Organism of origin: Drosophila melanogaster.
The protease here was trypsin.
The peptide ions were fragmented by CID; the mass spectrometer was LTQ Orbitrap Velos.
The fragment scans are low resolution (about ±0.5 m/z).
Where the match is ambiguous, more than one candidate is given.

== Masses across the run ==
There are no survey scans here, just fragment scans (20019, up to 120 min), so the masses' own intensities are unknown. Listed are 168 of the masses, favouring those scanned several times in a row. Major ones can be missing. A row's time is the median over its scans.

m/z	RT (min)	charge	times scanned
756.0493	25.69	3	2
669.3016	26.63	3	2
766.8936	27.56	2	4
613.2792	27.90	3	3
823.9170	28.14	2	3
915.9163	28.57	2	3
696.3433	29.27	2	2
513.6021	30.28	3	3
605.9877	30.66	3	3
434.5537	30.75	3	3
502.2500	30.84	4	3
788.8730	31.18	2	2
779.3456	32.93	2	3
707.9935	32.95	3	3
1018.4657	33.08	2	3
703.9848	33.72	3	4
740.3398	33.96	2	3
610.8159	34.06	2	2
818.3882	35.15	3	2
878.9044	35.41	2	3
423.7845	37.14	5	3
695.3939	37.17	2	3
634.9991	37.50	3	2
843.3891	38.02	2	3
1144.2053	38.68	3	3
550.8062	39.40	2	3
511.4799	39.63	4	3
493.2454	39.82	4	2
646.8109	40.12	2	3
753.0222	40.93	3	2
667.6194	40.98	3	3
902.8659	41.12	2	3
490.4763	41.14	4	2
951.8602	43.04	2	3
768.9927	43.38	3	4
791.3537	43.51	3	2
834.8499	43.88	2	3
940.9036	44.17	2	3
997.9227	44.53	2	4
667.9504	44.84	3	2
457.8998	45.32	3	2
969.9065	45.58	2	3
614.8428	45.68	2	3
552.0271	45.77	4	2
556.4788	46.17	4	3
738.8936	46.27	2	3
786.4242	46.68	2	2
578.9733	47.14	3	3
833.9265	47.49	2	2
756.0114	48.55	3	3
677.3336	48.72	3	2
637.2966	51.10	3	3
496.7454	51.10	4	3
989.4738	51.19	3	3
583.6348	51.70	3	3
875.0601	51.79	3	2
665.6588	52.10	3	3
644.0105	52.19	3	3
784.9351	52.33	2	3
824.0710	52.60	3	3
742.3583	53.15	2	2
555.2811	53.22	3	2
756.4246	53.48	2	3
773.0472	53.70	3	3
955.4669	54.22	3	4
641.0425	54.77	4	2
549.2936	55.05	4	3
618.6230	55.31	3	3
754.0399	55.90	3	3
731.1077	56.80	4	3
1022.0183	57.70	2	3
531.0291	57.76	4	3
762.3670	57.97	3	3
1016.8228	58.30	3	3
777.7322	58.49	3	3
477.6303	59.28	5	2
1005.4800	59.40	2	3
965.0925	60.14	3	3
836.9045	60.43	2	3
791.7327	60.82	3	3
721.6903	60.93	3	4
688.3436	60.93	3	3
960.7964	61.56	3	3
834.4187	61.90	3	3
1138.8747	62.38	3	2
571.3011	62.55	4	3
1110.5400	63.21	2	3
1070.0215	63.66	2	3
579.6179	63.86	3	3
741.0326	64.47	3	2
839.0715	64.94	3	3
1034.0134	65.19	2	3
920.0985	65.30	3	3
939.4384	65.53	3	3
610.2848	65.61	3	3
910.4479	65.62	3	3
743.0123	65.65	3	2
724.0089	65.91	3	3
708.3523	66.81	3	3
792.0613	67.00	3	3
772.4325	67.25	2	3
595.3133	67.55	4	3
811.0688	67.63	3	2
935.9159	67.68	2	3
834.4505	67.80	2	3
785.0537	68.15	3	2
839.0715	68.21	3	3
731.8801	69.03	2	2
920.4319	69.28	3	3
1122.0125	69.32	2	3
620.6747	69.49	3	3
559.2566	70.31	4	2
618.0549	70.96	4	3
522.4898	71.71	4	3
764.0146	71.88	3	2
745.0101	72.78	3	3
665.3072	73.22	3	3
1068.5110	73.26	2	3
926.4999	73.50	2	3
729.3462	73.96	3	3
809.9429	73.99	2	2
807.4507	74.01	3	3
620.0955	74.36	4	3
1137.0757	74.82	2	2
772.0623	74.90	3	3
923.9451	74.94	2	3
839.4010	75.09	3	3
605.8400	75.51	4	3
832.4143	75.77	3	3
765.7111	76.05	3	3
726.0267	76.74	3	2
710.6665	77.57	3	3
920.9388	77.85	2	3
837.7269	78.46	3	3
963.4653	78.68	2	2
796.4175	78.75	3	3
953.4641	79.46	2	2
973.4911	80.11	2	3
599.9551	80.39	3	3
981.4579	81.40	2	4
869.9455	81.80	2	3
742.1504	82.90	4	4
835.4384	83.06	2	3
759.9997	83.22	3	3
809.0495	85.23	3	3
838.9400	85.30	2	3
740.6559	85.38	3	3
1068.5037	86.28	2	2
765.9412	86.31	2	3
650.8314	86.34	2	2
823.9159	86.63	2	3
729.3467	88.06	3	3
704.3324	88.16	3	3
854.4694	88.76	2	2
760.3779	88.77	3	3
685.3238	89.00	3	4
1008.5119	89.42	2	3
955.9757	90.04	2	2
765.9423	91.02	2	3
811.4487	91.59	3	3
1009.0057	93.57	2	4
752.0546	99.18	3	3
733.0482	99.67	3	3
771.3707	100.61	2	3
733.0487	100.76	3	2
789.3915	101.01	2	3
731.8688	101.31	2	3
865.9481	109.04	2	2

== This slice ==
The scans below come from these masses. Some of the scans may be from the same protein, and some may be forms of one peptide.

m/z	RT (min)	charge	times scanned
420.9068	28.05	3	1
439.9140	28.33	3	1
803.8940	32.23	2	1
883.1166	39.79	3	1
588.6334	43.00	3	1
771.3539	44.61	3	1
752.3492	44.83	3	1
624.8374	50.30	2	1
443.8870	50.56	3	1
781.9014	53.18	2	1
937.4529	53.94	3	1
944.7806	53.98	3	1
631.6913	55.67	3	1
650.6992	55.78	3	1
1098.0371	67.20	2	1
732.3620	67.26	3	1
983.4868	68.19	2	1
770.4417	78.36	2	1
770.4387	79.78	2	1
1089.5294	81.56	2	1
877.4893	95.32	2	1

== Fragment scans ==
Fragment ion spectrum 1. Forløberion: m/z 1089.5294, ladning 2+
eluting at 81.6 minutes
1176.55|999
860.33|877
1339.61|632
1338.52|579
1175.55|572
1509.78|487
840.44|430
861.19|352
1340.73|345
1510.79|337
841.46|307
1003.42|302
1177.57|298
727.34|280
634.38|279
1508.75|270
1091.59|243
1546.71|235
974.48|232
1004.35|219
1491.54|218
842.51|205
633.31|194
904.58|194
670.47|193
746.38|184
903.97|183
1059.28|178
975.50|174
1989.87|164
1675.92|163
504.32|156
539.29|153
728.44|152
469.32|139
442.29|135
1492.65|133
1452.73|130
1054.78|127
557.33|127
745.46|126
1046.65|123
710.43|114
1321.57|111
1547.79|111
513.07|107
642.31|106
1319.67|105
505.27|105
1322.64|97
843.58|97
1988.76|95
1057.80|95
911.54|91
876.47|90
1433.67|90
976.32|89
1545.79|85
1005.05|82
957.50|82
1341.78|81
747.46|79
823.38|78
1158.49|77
Best hit: (pyro)-QFNSPIGLYSNNNIEDTIR
Confidence in the match: 99%
From: Z band alternatively spliced PDZ-motif protein 66, isoform E (Zasp66, Q8IQB4)
Assignments:
1176.55,a_11
860.33,y_7
1338.52,y_11
1175.55,y_10
840.44,b_8
861.19,y_7 13C
1003.42,b_9
727.34,b_7
1508.75,y_13
974.48,y_8
1004.35,b_9 13C
633.31,y_5
746.38,y_6
975.50,y_8 13C
504.32,y_4
539.29,b_5-H2O
728.44,b_7 13C
442.29,b_4-H2O
557.33,b_5
710.43,b_7-NH3
1321.57,y_11-NH3
642.31,a_6
1322.64,y_11-NH3 13C
1433.67,y_12-H2O
1545.79,b_14
957.50,y_8-NH3
747.46,y_6 13C
823.38,b_8-NH3
1158.49,y_10-NH3

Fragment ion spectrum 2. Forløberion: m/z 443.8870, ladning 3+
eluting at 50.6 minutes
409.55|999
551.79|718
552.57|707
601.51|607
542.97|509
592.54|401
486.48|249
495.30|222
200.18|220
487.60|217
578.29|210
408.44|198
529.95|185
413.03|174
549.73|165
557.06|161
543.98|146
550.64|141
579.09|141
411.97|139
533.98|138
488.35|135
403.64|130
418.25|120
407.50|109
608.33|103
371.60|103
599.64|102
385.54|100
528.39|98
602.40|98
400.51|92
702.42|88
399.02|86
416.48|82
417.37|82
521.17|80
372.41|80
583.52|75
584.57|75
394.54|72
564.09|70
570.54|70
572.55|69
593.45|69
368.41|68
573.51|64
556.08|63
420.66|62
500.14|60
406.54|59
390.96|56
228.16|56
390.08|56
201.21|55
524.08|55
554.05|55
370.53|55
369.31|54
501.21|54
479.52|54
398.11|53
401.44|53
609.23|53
Best hit: KNGWGTM(cam)VSHR
Confidence in the match: 20%
Also possible: KNGWGTMVSH(cam)R (confidence 10%)
Positional isomers that this scan does not fully resolve.
From: Enolase (Eno, P15007), if the peptide is right
Assignments (top candidate):
601.51,y_10^2
200.18,y_3^2
578.29,b_10^2
399.02,y_3

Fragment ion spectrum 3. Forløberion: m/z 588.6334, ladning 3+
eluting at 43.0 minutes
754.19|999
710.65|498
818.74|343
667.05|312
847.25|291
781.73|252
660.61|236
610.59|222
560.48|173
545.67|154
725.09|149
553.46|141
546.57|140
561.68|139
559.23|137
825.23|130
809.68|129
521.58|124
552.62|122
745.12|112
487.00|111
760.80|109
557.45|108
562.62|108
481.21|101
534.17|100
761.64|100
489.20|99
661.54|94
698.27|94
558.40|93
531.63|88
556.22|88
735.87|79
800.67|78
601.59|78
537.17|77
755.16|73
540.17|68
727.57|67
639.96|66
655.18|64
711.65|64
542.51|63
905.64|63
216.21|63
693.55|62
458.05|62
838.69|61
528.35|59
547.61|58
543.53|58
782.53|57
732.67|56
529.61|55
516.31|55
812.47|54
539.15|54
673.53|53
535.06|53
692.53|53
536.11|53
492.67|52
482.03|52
Best hit: AGESSLEEC(cam)KLATQLK
Confidence in the match: 99%
From: Large ribosomal subunit protein eL13 (RpL13, P41126)
Assignments:
754.19,y_13^2
710.65,y_12^2
818.74,y_14^2
667.05,y_11^2
847.25,y_15^2
610.59,y_10^2
560.48,y_5
809.68,b_15^2 or y_14-H2O^2
481.21,y_8^2
489.20,y_4
673.53,y_6

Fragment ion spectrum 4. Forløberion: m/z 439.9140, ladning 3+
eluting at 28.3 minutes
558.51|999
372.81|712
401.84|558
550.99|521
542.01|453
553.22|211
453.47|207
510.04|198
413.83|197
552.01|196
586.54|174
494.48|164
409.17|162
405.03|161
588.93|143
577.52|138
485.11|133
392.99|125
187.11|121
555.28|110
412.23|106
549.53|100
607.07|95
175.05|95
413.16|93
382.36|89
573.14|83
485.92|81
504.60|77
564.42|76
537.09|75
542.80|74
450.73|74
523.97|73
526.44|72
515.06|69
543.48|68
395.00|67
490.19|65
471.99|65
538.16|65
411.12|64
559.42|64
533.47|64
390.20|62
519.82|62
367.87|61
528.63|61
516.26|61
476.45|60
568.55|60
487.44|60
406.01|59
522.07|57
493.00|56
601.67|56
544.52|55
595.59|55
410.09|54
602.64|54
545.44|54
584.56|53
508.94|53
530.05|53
Best hit: DSPLH(cam)RPLPTK
Confidence in the match: 85%
From: Z band alternatively spliced PDZ-motif protein 66, isoform E (Zasp66, Q8IQB4)
Assignments:
558.51,y_9^2
372.81,y_9^3
401.84,y_10^3
453.47,y_7^2
510.04,y_8^2
586.54,b_10^2
555.28,y_5
607.07,b_5
175.05,a_2
382.36,b_6^2

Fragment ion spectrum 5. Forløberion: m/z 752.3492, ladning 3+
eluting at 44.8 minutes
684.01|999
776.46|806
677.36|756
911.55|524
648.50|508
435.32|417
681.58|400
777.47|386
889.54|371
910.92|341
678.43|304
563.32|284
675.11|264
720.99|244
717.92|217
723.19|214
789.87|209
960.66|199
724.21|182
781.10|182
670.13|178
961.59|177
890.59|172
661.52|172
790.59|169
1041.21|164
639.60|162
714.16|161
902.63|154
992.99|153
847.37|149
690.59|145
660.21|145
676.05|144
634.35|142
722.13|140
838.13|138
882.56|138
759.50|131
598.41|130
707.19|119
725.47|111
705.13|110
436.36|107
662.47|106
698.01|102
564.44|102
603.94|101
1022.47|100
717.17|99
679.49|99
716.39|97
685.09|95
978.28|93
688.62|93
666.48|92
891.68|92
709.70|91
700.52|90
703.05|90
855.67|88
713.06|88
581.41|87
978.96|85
Best hit: DHQQDVDEEQAAIVNQPYR
Confidence in the match: 99%
From: Z band alternatively spliced PDZ-motif protein 66, isoform E (Zasp66, Q8IQB4)
Assignments:
684.01,b_12^2
776.46,y_6
677.36,y_5
648.50,b_11^2
435.32,y_3
777.47,y_6 13C
889.54,y_7
910.92,b_16^2
678.43,y_5 13C
563.32,y_4
789.87,b_14^2
960.66,y_8
890.59,y_7 13C
1041.21,b_18^2
436.36,y_3 13C
564.44,y_4 13C
709.70,y_12^2

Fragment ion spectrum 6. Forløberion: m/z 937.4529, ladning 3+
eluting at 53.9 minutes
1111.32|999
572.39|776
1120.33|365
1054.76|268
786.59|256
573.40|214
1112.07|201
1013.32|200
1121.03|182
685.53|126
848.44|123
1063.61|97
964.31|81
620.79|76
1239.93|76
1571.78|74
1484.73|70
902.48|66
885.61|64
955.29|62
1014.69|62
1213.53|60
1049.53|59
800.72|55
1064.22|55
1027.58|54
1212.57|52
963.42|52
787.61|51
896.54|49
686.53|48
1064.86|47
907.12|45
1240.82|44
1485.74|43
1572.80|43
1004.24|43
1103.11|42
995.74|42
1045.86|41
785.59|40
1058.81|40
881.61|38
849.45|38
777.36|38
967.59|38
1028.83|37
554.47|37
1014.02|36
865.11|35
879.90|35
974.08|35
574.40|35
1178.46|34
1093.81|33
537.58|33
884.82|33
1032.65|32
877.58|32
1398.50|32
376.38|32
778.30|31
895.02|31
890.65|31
Best hit: AIQEEGGYSNYGQSSPQEVTIPVQTK
Confidence in the match: 90%
From: Z band alternatively spliced PDZ-motif protein 66, isoform E (Zasp66, Q8IQB4)
Assignments:
1111.32,b_21-H2O^2
572.39,y_5
1120.33,b_21^2
1054.76,b_20-H2O^2 or y_19-H2O^2
786.59,y_7
573.40,y_5 13C
1013.32,b_19^2
1121.03,y_21^2
685.53,y_6
848.44,b_8
1063.61,y_19^2 or b_20^2
1239.93,y_11
1571.78,b_15
1484.73,b_14
885.61,y_8
1014.69,y_9
1049.53,b_10
1212.57,b_11
787.61,y_7 13C
686.53,y_6 13C
1240.82,y_11 13C
1485.74,b_14 13C
1572.80,b_15 13C
881.61,y_16^2
849.45,b_8 13C
376.38,y_3

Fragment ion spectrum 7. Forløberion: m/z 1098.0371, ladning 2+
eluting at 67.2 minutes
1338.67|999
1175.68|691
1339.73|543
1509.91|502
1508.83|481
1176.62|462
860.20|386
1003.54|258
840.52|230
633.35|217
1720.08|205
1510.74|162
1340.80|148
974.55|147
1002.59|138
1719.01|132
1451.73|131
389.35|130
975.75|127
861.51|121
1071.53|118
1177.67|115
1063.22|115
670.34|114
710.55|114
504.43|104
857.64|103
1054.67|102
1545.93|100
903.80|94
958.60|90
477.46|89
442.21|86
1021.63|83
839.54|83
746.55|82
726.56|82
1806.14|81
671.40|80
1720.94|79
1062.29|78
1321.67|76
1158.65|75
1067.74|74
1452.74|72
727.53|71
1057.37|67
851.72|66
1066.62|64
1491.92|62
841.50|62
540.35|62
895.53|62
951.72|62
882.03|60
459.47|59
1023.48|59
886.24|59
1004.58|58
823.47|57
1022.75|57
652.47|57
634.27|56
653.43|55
Relative to scan 1, this peptide measures about 17.02 Da heavier. Recurring here: scan 1's y_4, y_5, y_6, y_8, y_10, y_11 and y_13. Moved by the same mass: scan 1's b_8 to 857.64.
Best hit: QFNSPIGLYSNNNIEDTIR
Confidence in the match: 99%
From: Z band alternatively spliced PDZ-motif protein 66, isoform E (Zasp66, Q8IQB4)
Assignments:
1338.67,y_11
1175.68,y_10
1339.73,y_11 13C
1509.91,y_13 13C
1508.83,y_13
1176.62,y_10 13C
860.20,y_15^2
1003.54,b_9-NH3
840.52,b_8-NH3
633.35,y_5
974.55,y_8
1002.59,b_9-H2O
1719.01,y_15
1451.73,y_12
389.35,y_3
1071.53,y_9-NH3
670.34,b_6-NH3
504.43,y_4
857.64,b_8
903.80,y_16^2
477.46,b_4
839.54,b_8-H2O
746.55,y_6
726.56,y_12^2 or b_7-H2O
1806.14,y_16
1321.67,y_11-NH3
1158.65,y_10-NH3
1452.74,y_12 13C
841.50,b_8-NH3 13C
951.72,y_17-H2O^2
1004.58,b_9-NH3 13C
634.27,y_5 13C

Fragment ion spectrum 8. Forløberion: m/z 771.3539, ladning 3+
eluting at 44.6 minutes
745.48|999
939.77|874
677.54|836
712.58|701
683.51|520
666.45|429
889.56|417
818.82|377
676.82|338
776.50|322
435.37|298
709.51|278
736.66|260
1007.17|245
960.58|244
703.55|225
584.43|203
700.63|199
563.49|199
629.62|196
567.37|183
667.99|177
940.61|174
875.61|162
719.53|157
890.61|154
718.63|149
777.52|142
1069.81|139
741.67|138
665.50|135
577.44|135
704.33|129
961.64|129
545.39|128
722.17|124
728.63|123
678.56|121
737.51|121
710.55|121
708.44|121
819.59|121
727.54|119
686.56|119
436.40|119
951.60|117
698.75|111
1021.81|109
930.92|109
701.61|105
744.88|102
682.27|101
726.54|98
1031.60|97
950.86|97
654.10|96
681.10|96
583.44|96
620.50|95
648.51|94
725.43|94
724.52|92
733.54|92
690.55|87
Best hit: (cam)-DHQQDVDEEQAAIVNQPYR
Confidence in the match: 25%
Also possible: DH(cam)QQDVDEEQAAIVNQPYR (confidence 20%); DHQQD(cam)VDEEQAAIVNQPYR (confidence 10%); D(cam)HQQDVDEEQAAIVNQPYR (confidence 10%)
Positional isomers that this scan does not fully resolve.
From: Z band alternatively spliced PDZ-motif protein 66, isoform E (Zasp66, Q8IQB4), if the peptide is right
Assignments (top candidate):
939.77,b_16^2
677.54,y_5
712.58,b_12^2
889.56,y_7
818.82,b_14^2
676.82,b_11^2
776.50,y_6
435.37,y_3
709.51,y_12^2
960.58,y_8
563.49,y_4
875.61,b_15^2
890.61,y_7 13C
777.52,y_6 13C
1069.81,b_18^2
577.44,b_9^2
961.64,y_8 13C
545.39,y_4-H2O
678.56,y_5 13C
436.40,y_3 13C
1031.60,y_9

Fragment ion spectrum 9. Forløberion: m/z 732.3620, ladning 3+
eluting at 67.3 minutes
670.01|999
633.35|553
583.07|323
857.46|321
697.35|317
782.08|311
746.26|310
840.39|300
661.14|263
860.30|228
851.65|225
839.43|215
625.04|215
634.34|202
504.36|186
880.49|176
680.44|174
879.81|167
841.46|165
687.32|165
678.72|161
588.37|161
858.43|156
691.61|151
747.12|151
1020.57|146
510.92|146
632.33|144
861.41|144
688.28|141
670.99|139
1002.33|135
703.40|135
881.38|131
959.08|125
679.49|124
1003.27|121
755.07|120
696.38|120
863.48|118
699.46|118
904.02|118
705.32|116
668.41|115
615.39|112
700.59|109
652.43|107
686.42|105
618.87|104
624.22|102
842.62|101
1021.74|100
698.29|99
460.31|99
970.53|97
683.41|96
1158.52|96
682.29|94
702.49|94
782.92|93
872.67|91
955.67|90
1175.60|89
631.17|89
The same neutral mass as scan 7, in a different charge state and at about the same time. Shared peaks include that scan's b_8, y_4, y_5, y_6 and y_10.
Best hit: QFNSPIGLYSNNNIEDTIR
Confidence in the match: 90%
From: Z band alternatively spliced PDZ-motif protein 66, isoform E (Zasp66, Q8IQB4)
Assignments:
670.01,y_11^2
633.35,y_5
857.46,b_8
782.08,b_14^2
746.26,y_6
840.39,b_8-NH3
860.30,y_7 or y_15^2
839.43,b_8-H2O
634.34,y_5 13C
504.36,y_4
841.46,b_8-NH3 13C
687.32,b_6
588.37,y_10^2
858.43,b_8 13C
747.12,y_6 13C
1020.57,b_9
510.92,b_9^2
755.07,y_13^2
668.41,b_12^2
1021.74,b_9 13C
1175.60,y_10

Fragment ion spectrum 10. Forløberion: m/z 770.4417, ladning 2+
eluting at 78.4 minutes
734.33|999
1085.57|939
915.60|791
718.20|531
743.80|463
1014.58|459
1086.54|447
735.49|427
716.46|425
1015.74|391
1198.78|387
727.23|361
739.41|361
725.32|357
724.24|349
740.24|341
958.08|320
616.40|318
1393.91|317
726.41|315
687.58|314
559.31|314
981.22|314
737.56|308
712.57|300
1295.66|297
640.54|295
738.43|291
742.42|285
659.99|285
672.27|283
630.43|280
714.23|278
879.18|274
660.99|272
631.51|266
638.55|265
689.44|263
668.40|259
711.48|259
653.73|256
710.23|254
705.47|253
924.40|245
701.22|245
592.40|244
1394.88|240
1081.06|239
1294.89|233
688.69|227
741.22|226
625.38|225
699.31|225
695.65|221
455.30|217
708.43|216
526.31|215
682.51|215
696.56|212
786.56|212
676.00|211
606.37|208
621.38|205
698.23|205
Best hit: AQAAIAVEVAE(cam)ALVK
Confidence in the match: 65%
Also possible: AQAAIAVE(cam)VAEALVK (confidence 5%)
Positional isomers that this scan does not fully resolve.
From: ATP synthase F(1) complex subunit delta, mitochondrial (ATPsyndelta, Q9W2X6), if the peptide is right
Assignments (top candidate):
1085.57,y_10
915.60,y_8
1014.58,y_9
1086.54,y_10 13C
1198.78,y_11
616.40,y_5
1393.91,b_14
687.58,y_6
924.40,b_10
1394.88,b_14 13C
1294.89,b_13
625.38,b_7
455.30,b_5
526.31,b_6
786.56,y_7

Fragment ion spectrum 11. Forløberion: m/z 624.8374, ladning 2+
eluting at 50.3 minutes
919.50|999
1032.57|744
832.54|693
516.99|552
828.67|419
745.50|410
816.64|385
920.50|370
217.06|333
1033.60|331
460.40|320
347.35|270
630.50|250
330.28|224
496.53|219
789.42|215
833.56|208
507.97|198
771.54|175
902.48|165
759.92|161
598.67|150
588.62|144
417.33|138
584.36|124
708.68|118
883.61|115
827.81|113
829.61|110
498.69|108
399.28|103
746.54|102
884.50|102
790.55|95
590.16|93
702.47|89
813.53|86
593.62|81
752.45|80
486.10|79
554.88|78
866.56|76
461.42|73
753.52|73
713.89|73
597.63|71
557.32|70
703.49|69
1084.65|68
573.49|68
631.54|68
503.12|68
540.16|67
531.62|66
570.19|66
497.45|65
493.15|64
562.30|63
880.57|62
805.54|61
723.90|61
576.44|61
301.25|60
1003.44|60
Best hit: SELSSDGILTVK
Confidence in the match: 99%
From: CG7409 (Dmel\CG7409, Q9VSA9)
Assignments:
919.50,y_9
1032.57,y_10
832.54,y_8
516.99,y_10^2
745.50,y_7
920.50,y_9 13C
217.06,b_2
1033.60,y_10 13C
460.40,y_4
347.35,y_3
630.50,y_6
330.28,b_3 or y_3-NH3
789.42,b_8
833.56,y_8 13C
507.97,y_10-H2O^2
902.48,b_9
417.33,b_4
399.28,b_4-H2O
746.54,y_7 13C
790.55,b_8 13C
461.42,y_4 13C
1084.65,b_11-H2O
573.49,y_5
631.54,y_6 13C
1003.44,b_10

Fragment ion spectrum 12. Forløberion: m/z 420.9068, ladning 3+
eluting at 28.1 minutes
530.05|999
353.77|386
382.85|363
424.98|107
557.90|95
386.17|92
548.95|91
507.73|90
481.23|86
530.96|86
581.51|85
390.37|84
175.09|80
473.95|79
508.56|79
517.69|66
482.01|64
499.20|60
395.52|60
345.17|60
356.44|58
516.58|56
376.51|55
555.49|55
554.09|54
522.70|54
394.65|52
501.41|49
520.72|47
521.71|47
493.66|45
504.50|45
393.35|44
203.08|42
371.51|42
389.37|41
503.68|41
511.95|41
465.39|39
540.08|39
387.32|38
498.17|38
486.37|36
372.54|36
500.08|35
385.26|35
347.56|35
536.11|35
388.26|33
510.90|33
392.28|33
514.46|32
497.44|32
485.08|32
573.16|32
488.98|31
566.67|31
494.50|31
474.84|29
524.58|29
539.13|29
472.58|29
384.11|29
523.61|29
Compared with scan 4, this peptide measures about 57.02 Da lighter. Moved by the same mass, divided by the ion's charge: that scan's b_10^2 to 557.90, y_7^2 to 424.98, y_8^2 to 481.23, y_9^2 to 530.05, y_10^3 to 382.85.
Best hit: DSPLHRPLPTK
Confidence in the match: 99%
From: Z band alternatively spliced PDZ-motif protein 66, isoform E (Zasp66, Q8IQB4)
Assignments:
530.05,y_9^2
353.77,b_6^2 or y_9^3
382.85,y_10^3
424.98,y_7^2
557.90,b_10^2
548.95,b_10-H2O^2
507.73,b_9^2
481.23,y_8^2
203.08,b_2

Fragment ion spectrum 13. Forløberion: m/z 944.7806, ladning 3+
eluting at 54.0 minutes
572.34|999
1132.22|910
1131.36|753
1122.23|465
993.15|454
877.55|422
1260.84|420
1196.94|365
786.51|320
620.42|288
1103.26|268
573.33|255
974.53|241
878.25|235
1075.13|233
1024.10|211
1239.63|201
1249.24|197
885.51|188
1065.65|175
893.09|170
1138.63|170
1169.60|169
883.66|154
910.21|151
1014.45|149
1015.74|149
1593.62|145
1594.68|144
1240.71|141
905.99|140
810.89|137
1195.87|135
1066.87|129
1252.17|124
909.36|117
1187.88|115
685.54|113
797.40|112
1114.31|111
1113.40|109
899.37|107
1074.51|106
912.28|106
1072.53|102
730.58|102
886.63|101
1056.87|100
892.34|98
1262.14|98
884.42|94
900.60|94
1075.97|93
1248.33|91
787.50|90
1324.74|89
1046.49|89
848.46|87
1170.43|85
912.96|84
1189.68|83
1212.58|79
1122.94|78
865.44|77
Best hit: none found

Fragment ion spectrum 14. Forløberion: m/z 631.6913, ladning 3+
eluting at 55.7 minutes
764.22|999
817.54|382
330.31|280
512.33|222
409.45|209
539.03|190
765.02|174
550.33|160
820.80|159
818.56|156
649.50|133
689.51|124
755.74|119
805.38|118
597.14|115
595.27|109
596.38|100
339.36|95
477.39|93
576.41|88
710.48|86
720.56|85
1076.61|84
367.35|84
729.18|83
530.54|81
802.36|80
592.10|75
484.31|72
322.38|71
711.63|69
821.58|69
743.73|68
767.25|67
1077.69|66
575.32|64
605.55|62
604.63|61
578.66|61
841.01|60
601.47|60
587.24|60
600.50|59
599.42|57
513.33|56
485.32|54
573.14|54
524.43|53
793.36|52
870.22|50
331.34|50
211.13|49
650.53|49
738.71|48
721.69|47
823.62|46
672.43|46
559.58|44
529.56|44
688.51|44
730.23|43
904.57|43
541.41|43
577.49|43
Best hit: GPVLPIKNEQPAVVEFR
Confidence in the match: 99%
From: Large ribosomal subunit protein eL13 (RpL13, P41126)
Assignments:
764.22,y_13^2
817.54,y_7
409.45,y_7^2
539.03,b_10^2
550.33,y_4
820.80,y_14^2
818.56,y_7 13C
649.50,y_5
595.27,y_10^2
339.36,a_4
477.39,y_12^3
720.56,y_6
1076.61,b_10
367.35,b_4
322.38,y_2
1077.69,b_10 13C
870.22,y_15^2
650.53,y_5 13C
721.69,y_6 13C
672.43,b_13^2
688.51,b_7-NH3

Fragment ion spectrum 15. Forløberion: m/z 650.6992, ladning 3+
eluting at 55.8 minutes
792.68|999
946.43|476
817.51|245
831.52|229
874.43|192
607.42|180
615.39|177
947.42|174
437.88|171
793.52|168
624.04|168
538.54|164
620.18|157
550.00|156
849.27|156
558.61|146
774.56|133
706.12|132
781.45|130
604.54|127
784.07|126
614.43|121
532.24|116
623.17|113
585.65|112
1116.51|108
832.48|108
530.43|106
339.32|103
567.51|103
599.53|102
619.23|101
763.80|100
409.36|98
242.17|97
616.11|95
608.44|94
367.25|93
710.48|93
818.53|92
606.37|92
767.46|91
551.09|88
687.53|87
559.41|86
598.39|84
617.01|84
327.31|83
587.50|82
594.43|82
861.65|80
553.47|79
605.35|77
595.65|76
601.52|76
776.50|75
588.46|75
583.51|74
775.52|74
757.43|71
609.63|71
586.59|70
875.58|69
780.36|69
Against scan 14, this peptide measures about 57.02 Da heavier. Recurring here: scan 14's b_4. Moved by the same mass, divided by the ion's charge: that scan's y_4 to 607.42, y_7 to 874.43, y_7^2 to 437.88, y_13^2 to 792.68, y_14^2 to 849.27.
Best hit: GPVLPIKNEQPAVVE(cam)FR
Confidence in the match: 55%
Also possible: GPVLPIKNE(cam)QPAVVEFR (confidence 10%)
Positional isomers that this scan does not fully resolve.
From: Large ribosomal subunit protein eL13 (RpL13, P41126), if the peptide is right
Assignments (top candidate):
792.68,y_13^2
874.43,y_7
607.42,y_4
437.88,y_7^2
849.27,y_14^2
623.17,b_12^2 or y_10^2
599.53,y_15^3
608.44,y_4 13C
367.25,b_4
687.53,y_11^2 or b_7-H2O
587.50,b_11^2
875.58,y_7 13C

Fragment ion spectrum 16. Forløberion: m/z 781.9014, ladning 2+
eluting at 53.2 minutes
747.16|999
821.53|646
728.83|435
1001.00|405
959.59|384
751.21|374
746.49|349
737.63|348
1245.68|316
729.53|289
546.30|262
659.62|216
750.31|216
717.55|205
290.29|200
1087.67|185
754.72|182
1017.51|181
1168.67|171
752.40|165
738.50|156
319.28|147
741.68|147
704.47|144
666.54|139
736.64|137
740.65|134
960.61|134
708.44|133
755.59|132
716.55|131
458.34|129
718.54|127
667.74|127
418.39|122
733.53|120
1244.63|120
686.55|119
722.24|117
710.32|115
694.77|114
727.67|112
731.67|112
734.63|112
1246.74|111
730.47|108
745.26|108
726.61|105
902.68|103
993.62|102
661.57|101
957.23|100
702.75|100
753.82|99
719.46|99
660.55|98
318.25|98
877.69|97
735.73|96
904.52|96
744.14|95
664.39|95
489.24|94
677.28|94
Best hit: (cam)-FLSAQGDQLGAVGSR
Confidence in the match: 65%
From: GM14617p (Mccc1, Q9V9T5), if the peptide is right
Assignments:
959.59,y_10
1245.68,y_13
546.30,y_6
290.29,a_2
1087.67,y_11
1017.51,b_9
319.28,y_3
960.61,y_10 13C
458.34,b_4-H2O
418.39,y_4
1244.63,b_12
1246.74,y_13 13C
902.68,y_9
661.57,b_6
318.25,b_2
904.52,b_8
489.24,y_5

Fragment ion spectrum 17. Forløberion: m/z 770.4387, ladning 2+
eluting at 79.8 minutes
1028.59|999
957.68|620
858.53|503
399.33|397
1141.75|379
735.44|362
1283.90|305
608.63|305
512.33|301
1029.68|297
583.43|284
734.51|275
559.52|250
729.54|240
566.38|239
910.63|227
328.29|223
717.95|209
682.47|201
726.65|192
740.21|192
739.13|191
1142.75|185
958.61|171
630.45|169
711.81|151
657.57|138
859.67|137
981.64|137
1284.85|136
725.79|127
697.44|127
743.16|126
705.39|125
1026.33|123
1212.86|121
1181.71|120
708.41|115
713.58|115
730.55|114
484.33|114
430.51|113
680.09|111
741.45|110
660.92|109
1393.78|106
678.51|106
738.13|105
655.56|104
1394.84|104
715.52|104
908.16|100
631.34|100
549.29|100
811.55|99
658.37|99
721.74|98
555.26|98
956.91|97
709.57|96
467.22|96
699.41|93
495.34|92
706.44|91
Best hit: (cam)-AQAAIAVEVAEALVK
Confidence in the match: 75%
From: ATP synthase F(1) complex subunit delta, mitochondrial (ATPsyndelta, Q9W2X6), if the peptide is right
Assignments:
1028.59,y_10
957.68,y_9
858.53,y_8
399.33,b_4
1141.75,y_11
1283.90,y_13
512.33,b_5
1029.68,y_10 13C
583.43,b_6
559.52,y_5
729.54,y_7
566.38,b_6-NH3
910.63,b_9
328.29,b_3
682.47,b_7
1142.75,y_11 13C
958.61,y_9 13C
630.45,y_6
859.67,y_8 13C
981.64,b_10
1284.85,y_13 13C
1212.86,y_12
1181.71,b_12
730.55,y_7 13C
484.33,a_5
430.51,y_4
1393.78,b_14
811.55,b_8
495.34,b_5-NH3

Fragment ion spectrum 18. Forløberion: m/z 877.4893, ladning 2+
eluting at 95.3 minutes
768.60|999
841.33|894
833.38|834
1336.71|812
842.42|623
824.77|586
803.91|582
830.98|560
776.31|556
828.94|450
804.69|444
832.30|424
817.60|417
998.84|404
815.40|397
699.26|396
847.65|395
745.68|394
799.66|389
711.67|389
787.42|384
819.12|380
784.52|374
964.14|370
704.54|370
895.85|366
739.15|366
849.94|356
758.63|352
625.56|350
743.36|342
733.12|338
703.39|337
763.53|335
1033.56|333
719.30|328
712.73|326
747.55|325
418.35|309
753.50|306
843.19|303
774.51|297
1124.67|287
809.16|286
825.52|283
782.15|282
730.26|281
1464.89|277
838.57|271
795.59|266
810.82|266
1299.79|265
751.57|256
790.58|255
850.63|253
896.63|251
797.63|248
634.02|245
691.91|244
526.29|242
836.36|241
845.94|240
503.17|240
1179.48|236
Best hit: AQAAIAVEVAEALVKAAE
Confidence in the match: 95%
From: ATP synthase F(1) complex subunit delta, mitochondrial (ATPsyndelta, Q9W2X6)
Assignments:
1336.71,b_14
625.56,b_7
418.35,y_4
1124.67,b_12
825.52,a_9
1464.89,b_15
1299.79,y_13
526.29,b_6
836.36,b_9-NH3

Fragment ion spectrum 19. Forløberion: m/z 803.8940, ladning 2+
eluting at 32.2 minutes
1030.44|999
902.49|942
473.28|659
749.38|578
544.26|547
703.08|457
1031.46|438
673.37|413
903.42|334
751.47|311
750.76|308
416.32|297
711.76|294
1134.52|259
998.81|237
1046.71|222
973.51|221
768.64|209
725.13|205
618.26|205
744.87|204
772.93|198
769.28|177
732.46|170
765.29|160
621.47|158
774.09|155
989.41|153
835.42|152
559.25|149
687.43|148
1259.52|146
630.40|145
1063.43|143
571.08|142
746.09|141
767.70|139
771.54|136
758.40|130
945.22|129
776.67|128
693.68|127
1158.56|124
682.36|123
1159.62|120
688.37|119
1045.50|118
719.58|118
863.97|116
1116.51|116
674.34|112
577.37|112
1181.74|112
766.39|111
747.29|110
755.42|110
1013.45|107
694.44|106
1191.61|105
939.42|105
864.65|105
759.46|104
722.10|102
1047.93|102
Best hit: IAYTQGATQEAGPGSR
Confidence in the match: 99%
From: Z band alternatively spliced PDZ-motif protein 66, isoform E (Zasp66, Q8IQB4)
Assignments:
1030.44,y_11
902.49,y_9
473.28,y_5
544.26,y_6
1031.46,y_11 13C
673.37,y_7
903.42,y_9 13C
416.32,y_4
1134.52,b_11
973.51,y_10
559.25,b_5-H2O
687.43,b_7-H2O
1259.52,y_13
630.40,y_13^2
1158.56,y_12
1045.50,b_10-H2O
1116.51,b_11-H2O
674.34,y_7 13C
577.37,b_5
1013.45,y_11-NH3
1191.61,b_12

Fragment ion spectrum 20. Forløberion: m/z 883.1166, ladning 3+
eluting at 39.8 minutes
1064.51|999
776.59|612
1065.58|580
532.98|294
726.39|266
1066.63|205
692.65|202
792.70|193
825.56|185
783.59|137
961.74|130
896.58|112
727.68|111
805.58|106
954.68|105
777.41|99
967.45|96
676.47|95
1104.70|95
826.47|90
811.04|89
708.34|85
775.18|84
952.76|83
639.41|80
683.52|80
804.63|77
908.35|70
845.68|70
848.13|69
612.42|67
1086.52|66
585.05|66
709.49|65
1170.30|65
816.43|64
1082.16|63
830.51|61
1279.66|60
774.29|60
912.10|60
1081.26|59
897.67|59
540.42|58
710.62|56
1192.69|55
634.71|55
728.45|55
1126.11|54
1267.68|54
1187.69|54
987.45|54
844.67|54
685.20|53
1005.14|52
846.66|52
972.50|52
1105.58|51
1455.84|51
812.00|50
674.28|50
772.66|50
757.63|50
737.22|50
Best hit: EAPVSQKPAPVYTSQPAAVSYQGGSK
Confidence in the match: 99%
From: Uncharacterized protein, isoform M (CG8154, M9PF57)
Assignments:
1064.51,y_11
1065.58,y_11 13C
532.98,y_11^2
726.39,y_7
792.70,b_15^2
825.56,y_8
783.59,b_15-H2O^2
961.74,b_19^2
896.58,y_9
954.68,y_19^2
967.45,y_10
1104.70,b_11
826.47,y_8 13C
708.34,y_7-H2O
952.76,b_19-H2O^2
639.41,y_6
612.42,b_6
1279.66,y_13
912.10,b_18^2
897.67,y_9 13C
1192.69,y_12
1126.11,y_22^2
1267.68,b_12
1005.14,b_20^2
1105.58,b_11 13C
1455.84,b_14
772.66,y_15^2

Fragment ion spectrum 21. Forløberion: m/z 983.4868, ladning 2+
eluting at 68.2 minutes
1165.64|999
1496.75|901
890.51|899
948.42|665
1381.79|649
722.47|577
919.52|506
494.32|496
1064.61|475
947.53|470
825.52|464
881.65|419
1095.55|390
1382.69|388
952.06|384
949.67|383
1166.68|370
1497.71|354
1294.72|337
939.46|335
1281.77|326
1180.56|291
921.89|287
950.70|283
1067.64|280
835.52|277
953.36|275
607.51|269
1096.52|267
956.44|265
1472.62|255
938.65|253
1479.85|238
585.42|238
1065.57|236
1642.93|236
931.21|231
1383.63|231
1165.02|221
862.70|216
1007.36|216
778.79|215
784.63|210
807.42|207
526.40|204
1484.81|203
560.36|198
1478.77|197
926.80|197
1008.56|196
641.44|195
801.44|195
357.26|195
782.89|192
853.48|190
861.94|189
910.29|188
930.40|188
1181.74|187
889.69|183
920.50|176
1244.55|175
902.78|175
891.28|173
Best hit: LENIDSETDNLDITFVK
Confidence in the match: 99%
From: Hulk, isoform F (hlk, E1JGY6)
Assignments:
1165.64,y_10
1496.75,y_13
1381.79,y_12
722.47,y_6
494.32,y_4
1064.61,y_9
1382.69,y_12 13C
949.67,y_8
1166.68,y_10 13C
1497.71,y_13 13C
1294.72,y_11
950.70,y_8 13C
835.52,y_7
607.51,y_5
1472.62,b_13
585.42,b_5
1065.57,y_9 13C
862.70,y_15^2
1478.77,y_13-H2O
801.44,b_7
357.26,b_3
853.48,y_15-H2O^2
1244.55,b_11

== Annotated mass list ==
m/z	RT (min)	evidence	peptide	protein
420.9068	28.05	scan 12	DSPLHRPLPTK	Zasp66
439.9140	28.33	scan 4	DSPLH(cam)RPLPTK	Zasp66
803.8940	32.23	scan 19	IAYTQGATQEAGPGSR	Zasp66
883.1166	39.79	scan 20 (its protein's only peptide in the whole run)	EAPVSQKPAPVYTSQPAAVSYQGGSK	Uncharacterized protein, isoform M (M9PF57) (rests on one peptide)
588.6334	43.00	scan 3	AGESSLEEC(cam)KLATQLK	RpL13
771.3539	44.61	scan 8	(cam)-DHQQDVDEEQAAIVNQPYR (only a guess)	Zasp66, if the peptide is right
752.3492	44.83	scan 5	DHQQDVDEEQAAIVNQPYR	Zasp66
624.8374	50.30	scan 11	SELSSDGILTVK	CG7409 (Q9VSA9)
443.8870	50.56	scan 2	KNGWGTM(cam)VSHR (only a guess)	Eno, if the peptide is right
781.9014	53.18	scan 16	(cam)-FLSAQGDQLGAVGSR (uncertain)	Mccc1, if the peptide is right
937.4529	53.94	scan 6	AIQEEGGYSNYGQSSPQEVTIPVQTK	Zasp66
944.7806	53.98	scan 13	unassigned	-
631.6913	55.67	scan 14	GPVLPIKNEQPAVVEFR	RpL13
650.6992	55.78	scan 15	GPVLPIKNEQPAVVE(cam)FR (uncertain)	RpL13, if the peptide is right
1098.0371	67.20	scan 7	QFNSPIGLYSNNNIEDTIR	Zasp66
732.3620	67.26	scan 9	QFNSPIGLYSNNNIEDTIR	Zasp66
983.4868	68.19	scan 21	LENIDSETDNLDITFVK	hlk
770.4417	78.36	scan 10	AQAAIAVEVAE(cam)ALVK (uncertain)	ATPsyndelta, if the peptide is right
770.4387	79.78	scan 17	(cam)-AQAAIAVEVAEALVK (uncertain)	ATPsyndelta, if the peptide is right
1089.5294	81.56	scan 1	(pyro)-QFNSPIGLYSNNNIEDTIR	Zasp66
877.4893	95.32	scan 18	AQAAIAVEVAEALVKAAE	ATPsyndelta

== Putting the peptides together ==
- Scans 1, 4, 5, 6, 7, 9, 12 and 19: 5 peptides of Z band alternatively spliced PDZ-motif protein 66, isoform E (Zasp66, Q8IQB4). These scans cover residues 121-136, 203-221, 290-308, 323-333 and 353-378 of its 430 residues. Scan 8 may belong here too.
- Scans 3 and 14: 2 peptides of Large ribosomal subunit protein eL13 (RpL13, P41126). These scans cover residues 135-167 of its 218 residues. Scan 15 may belong here too.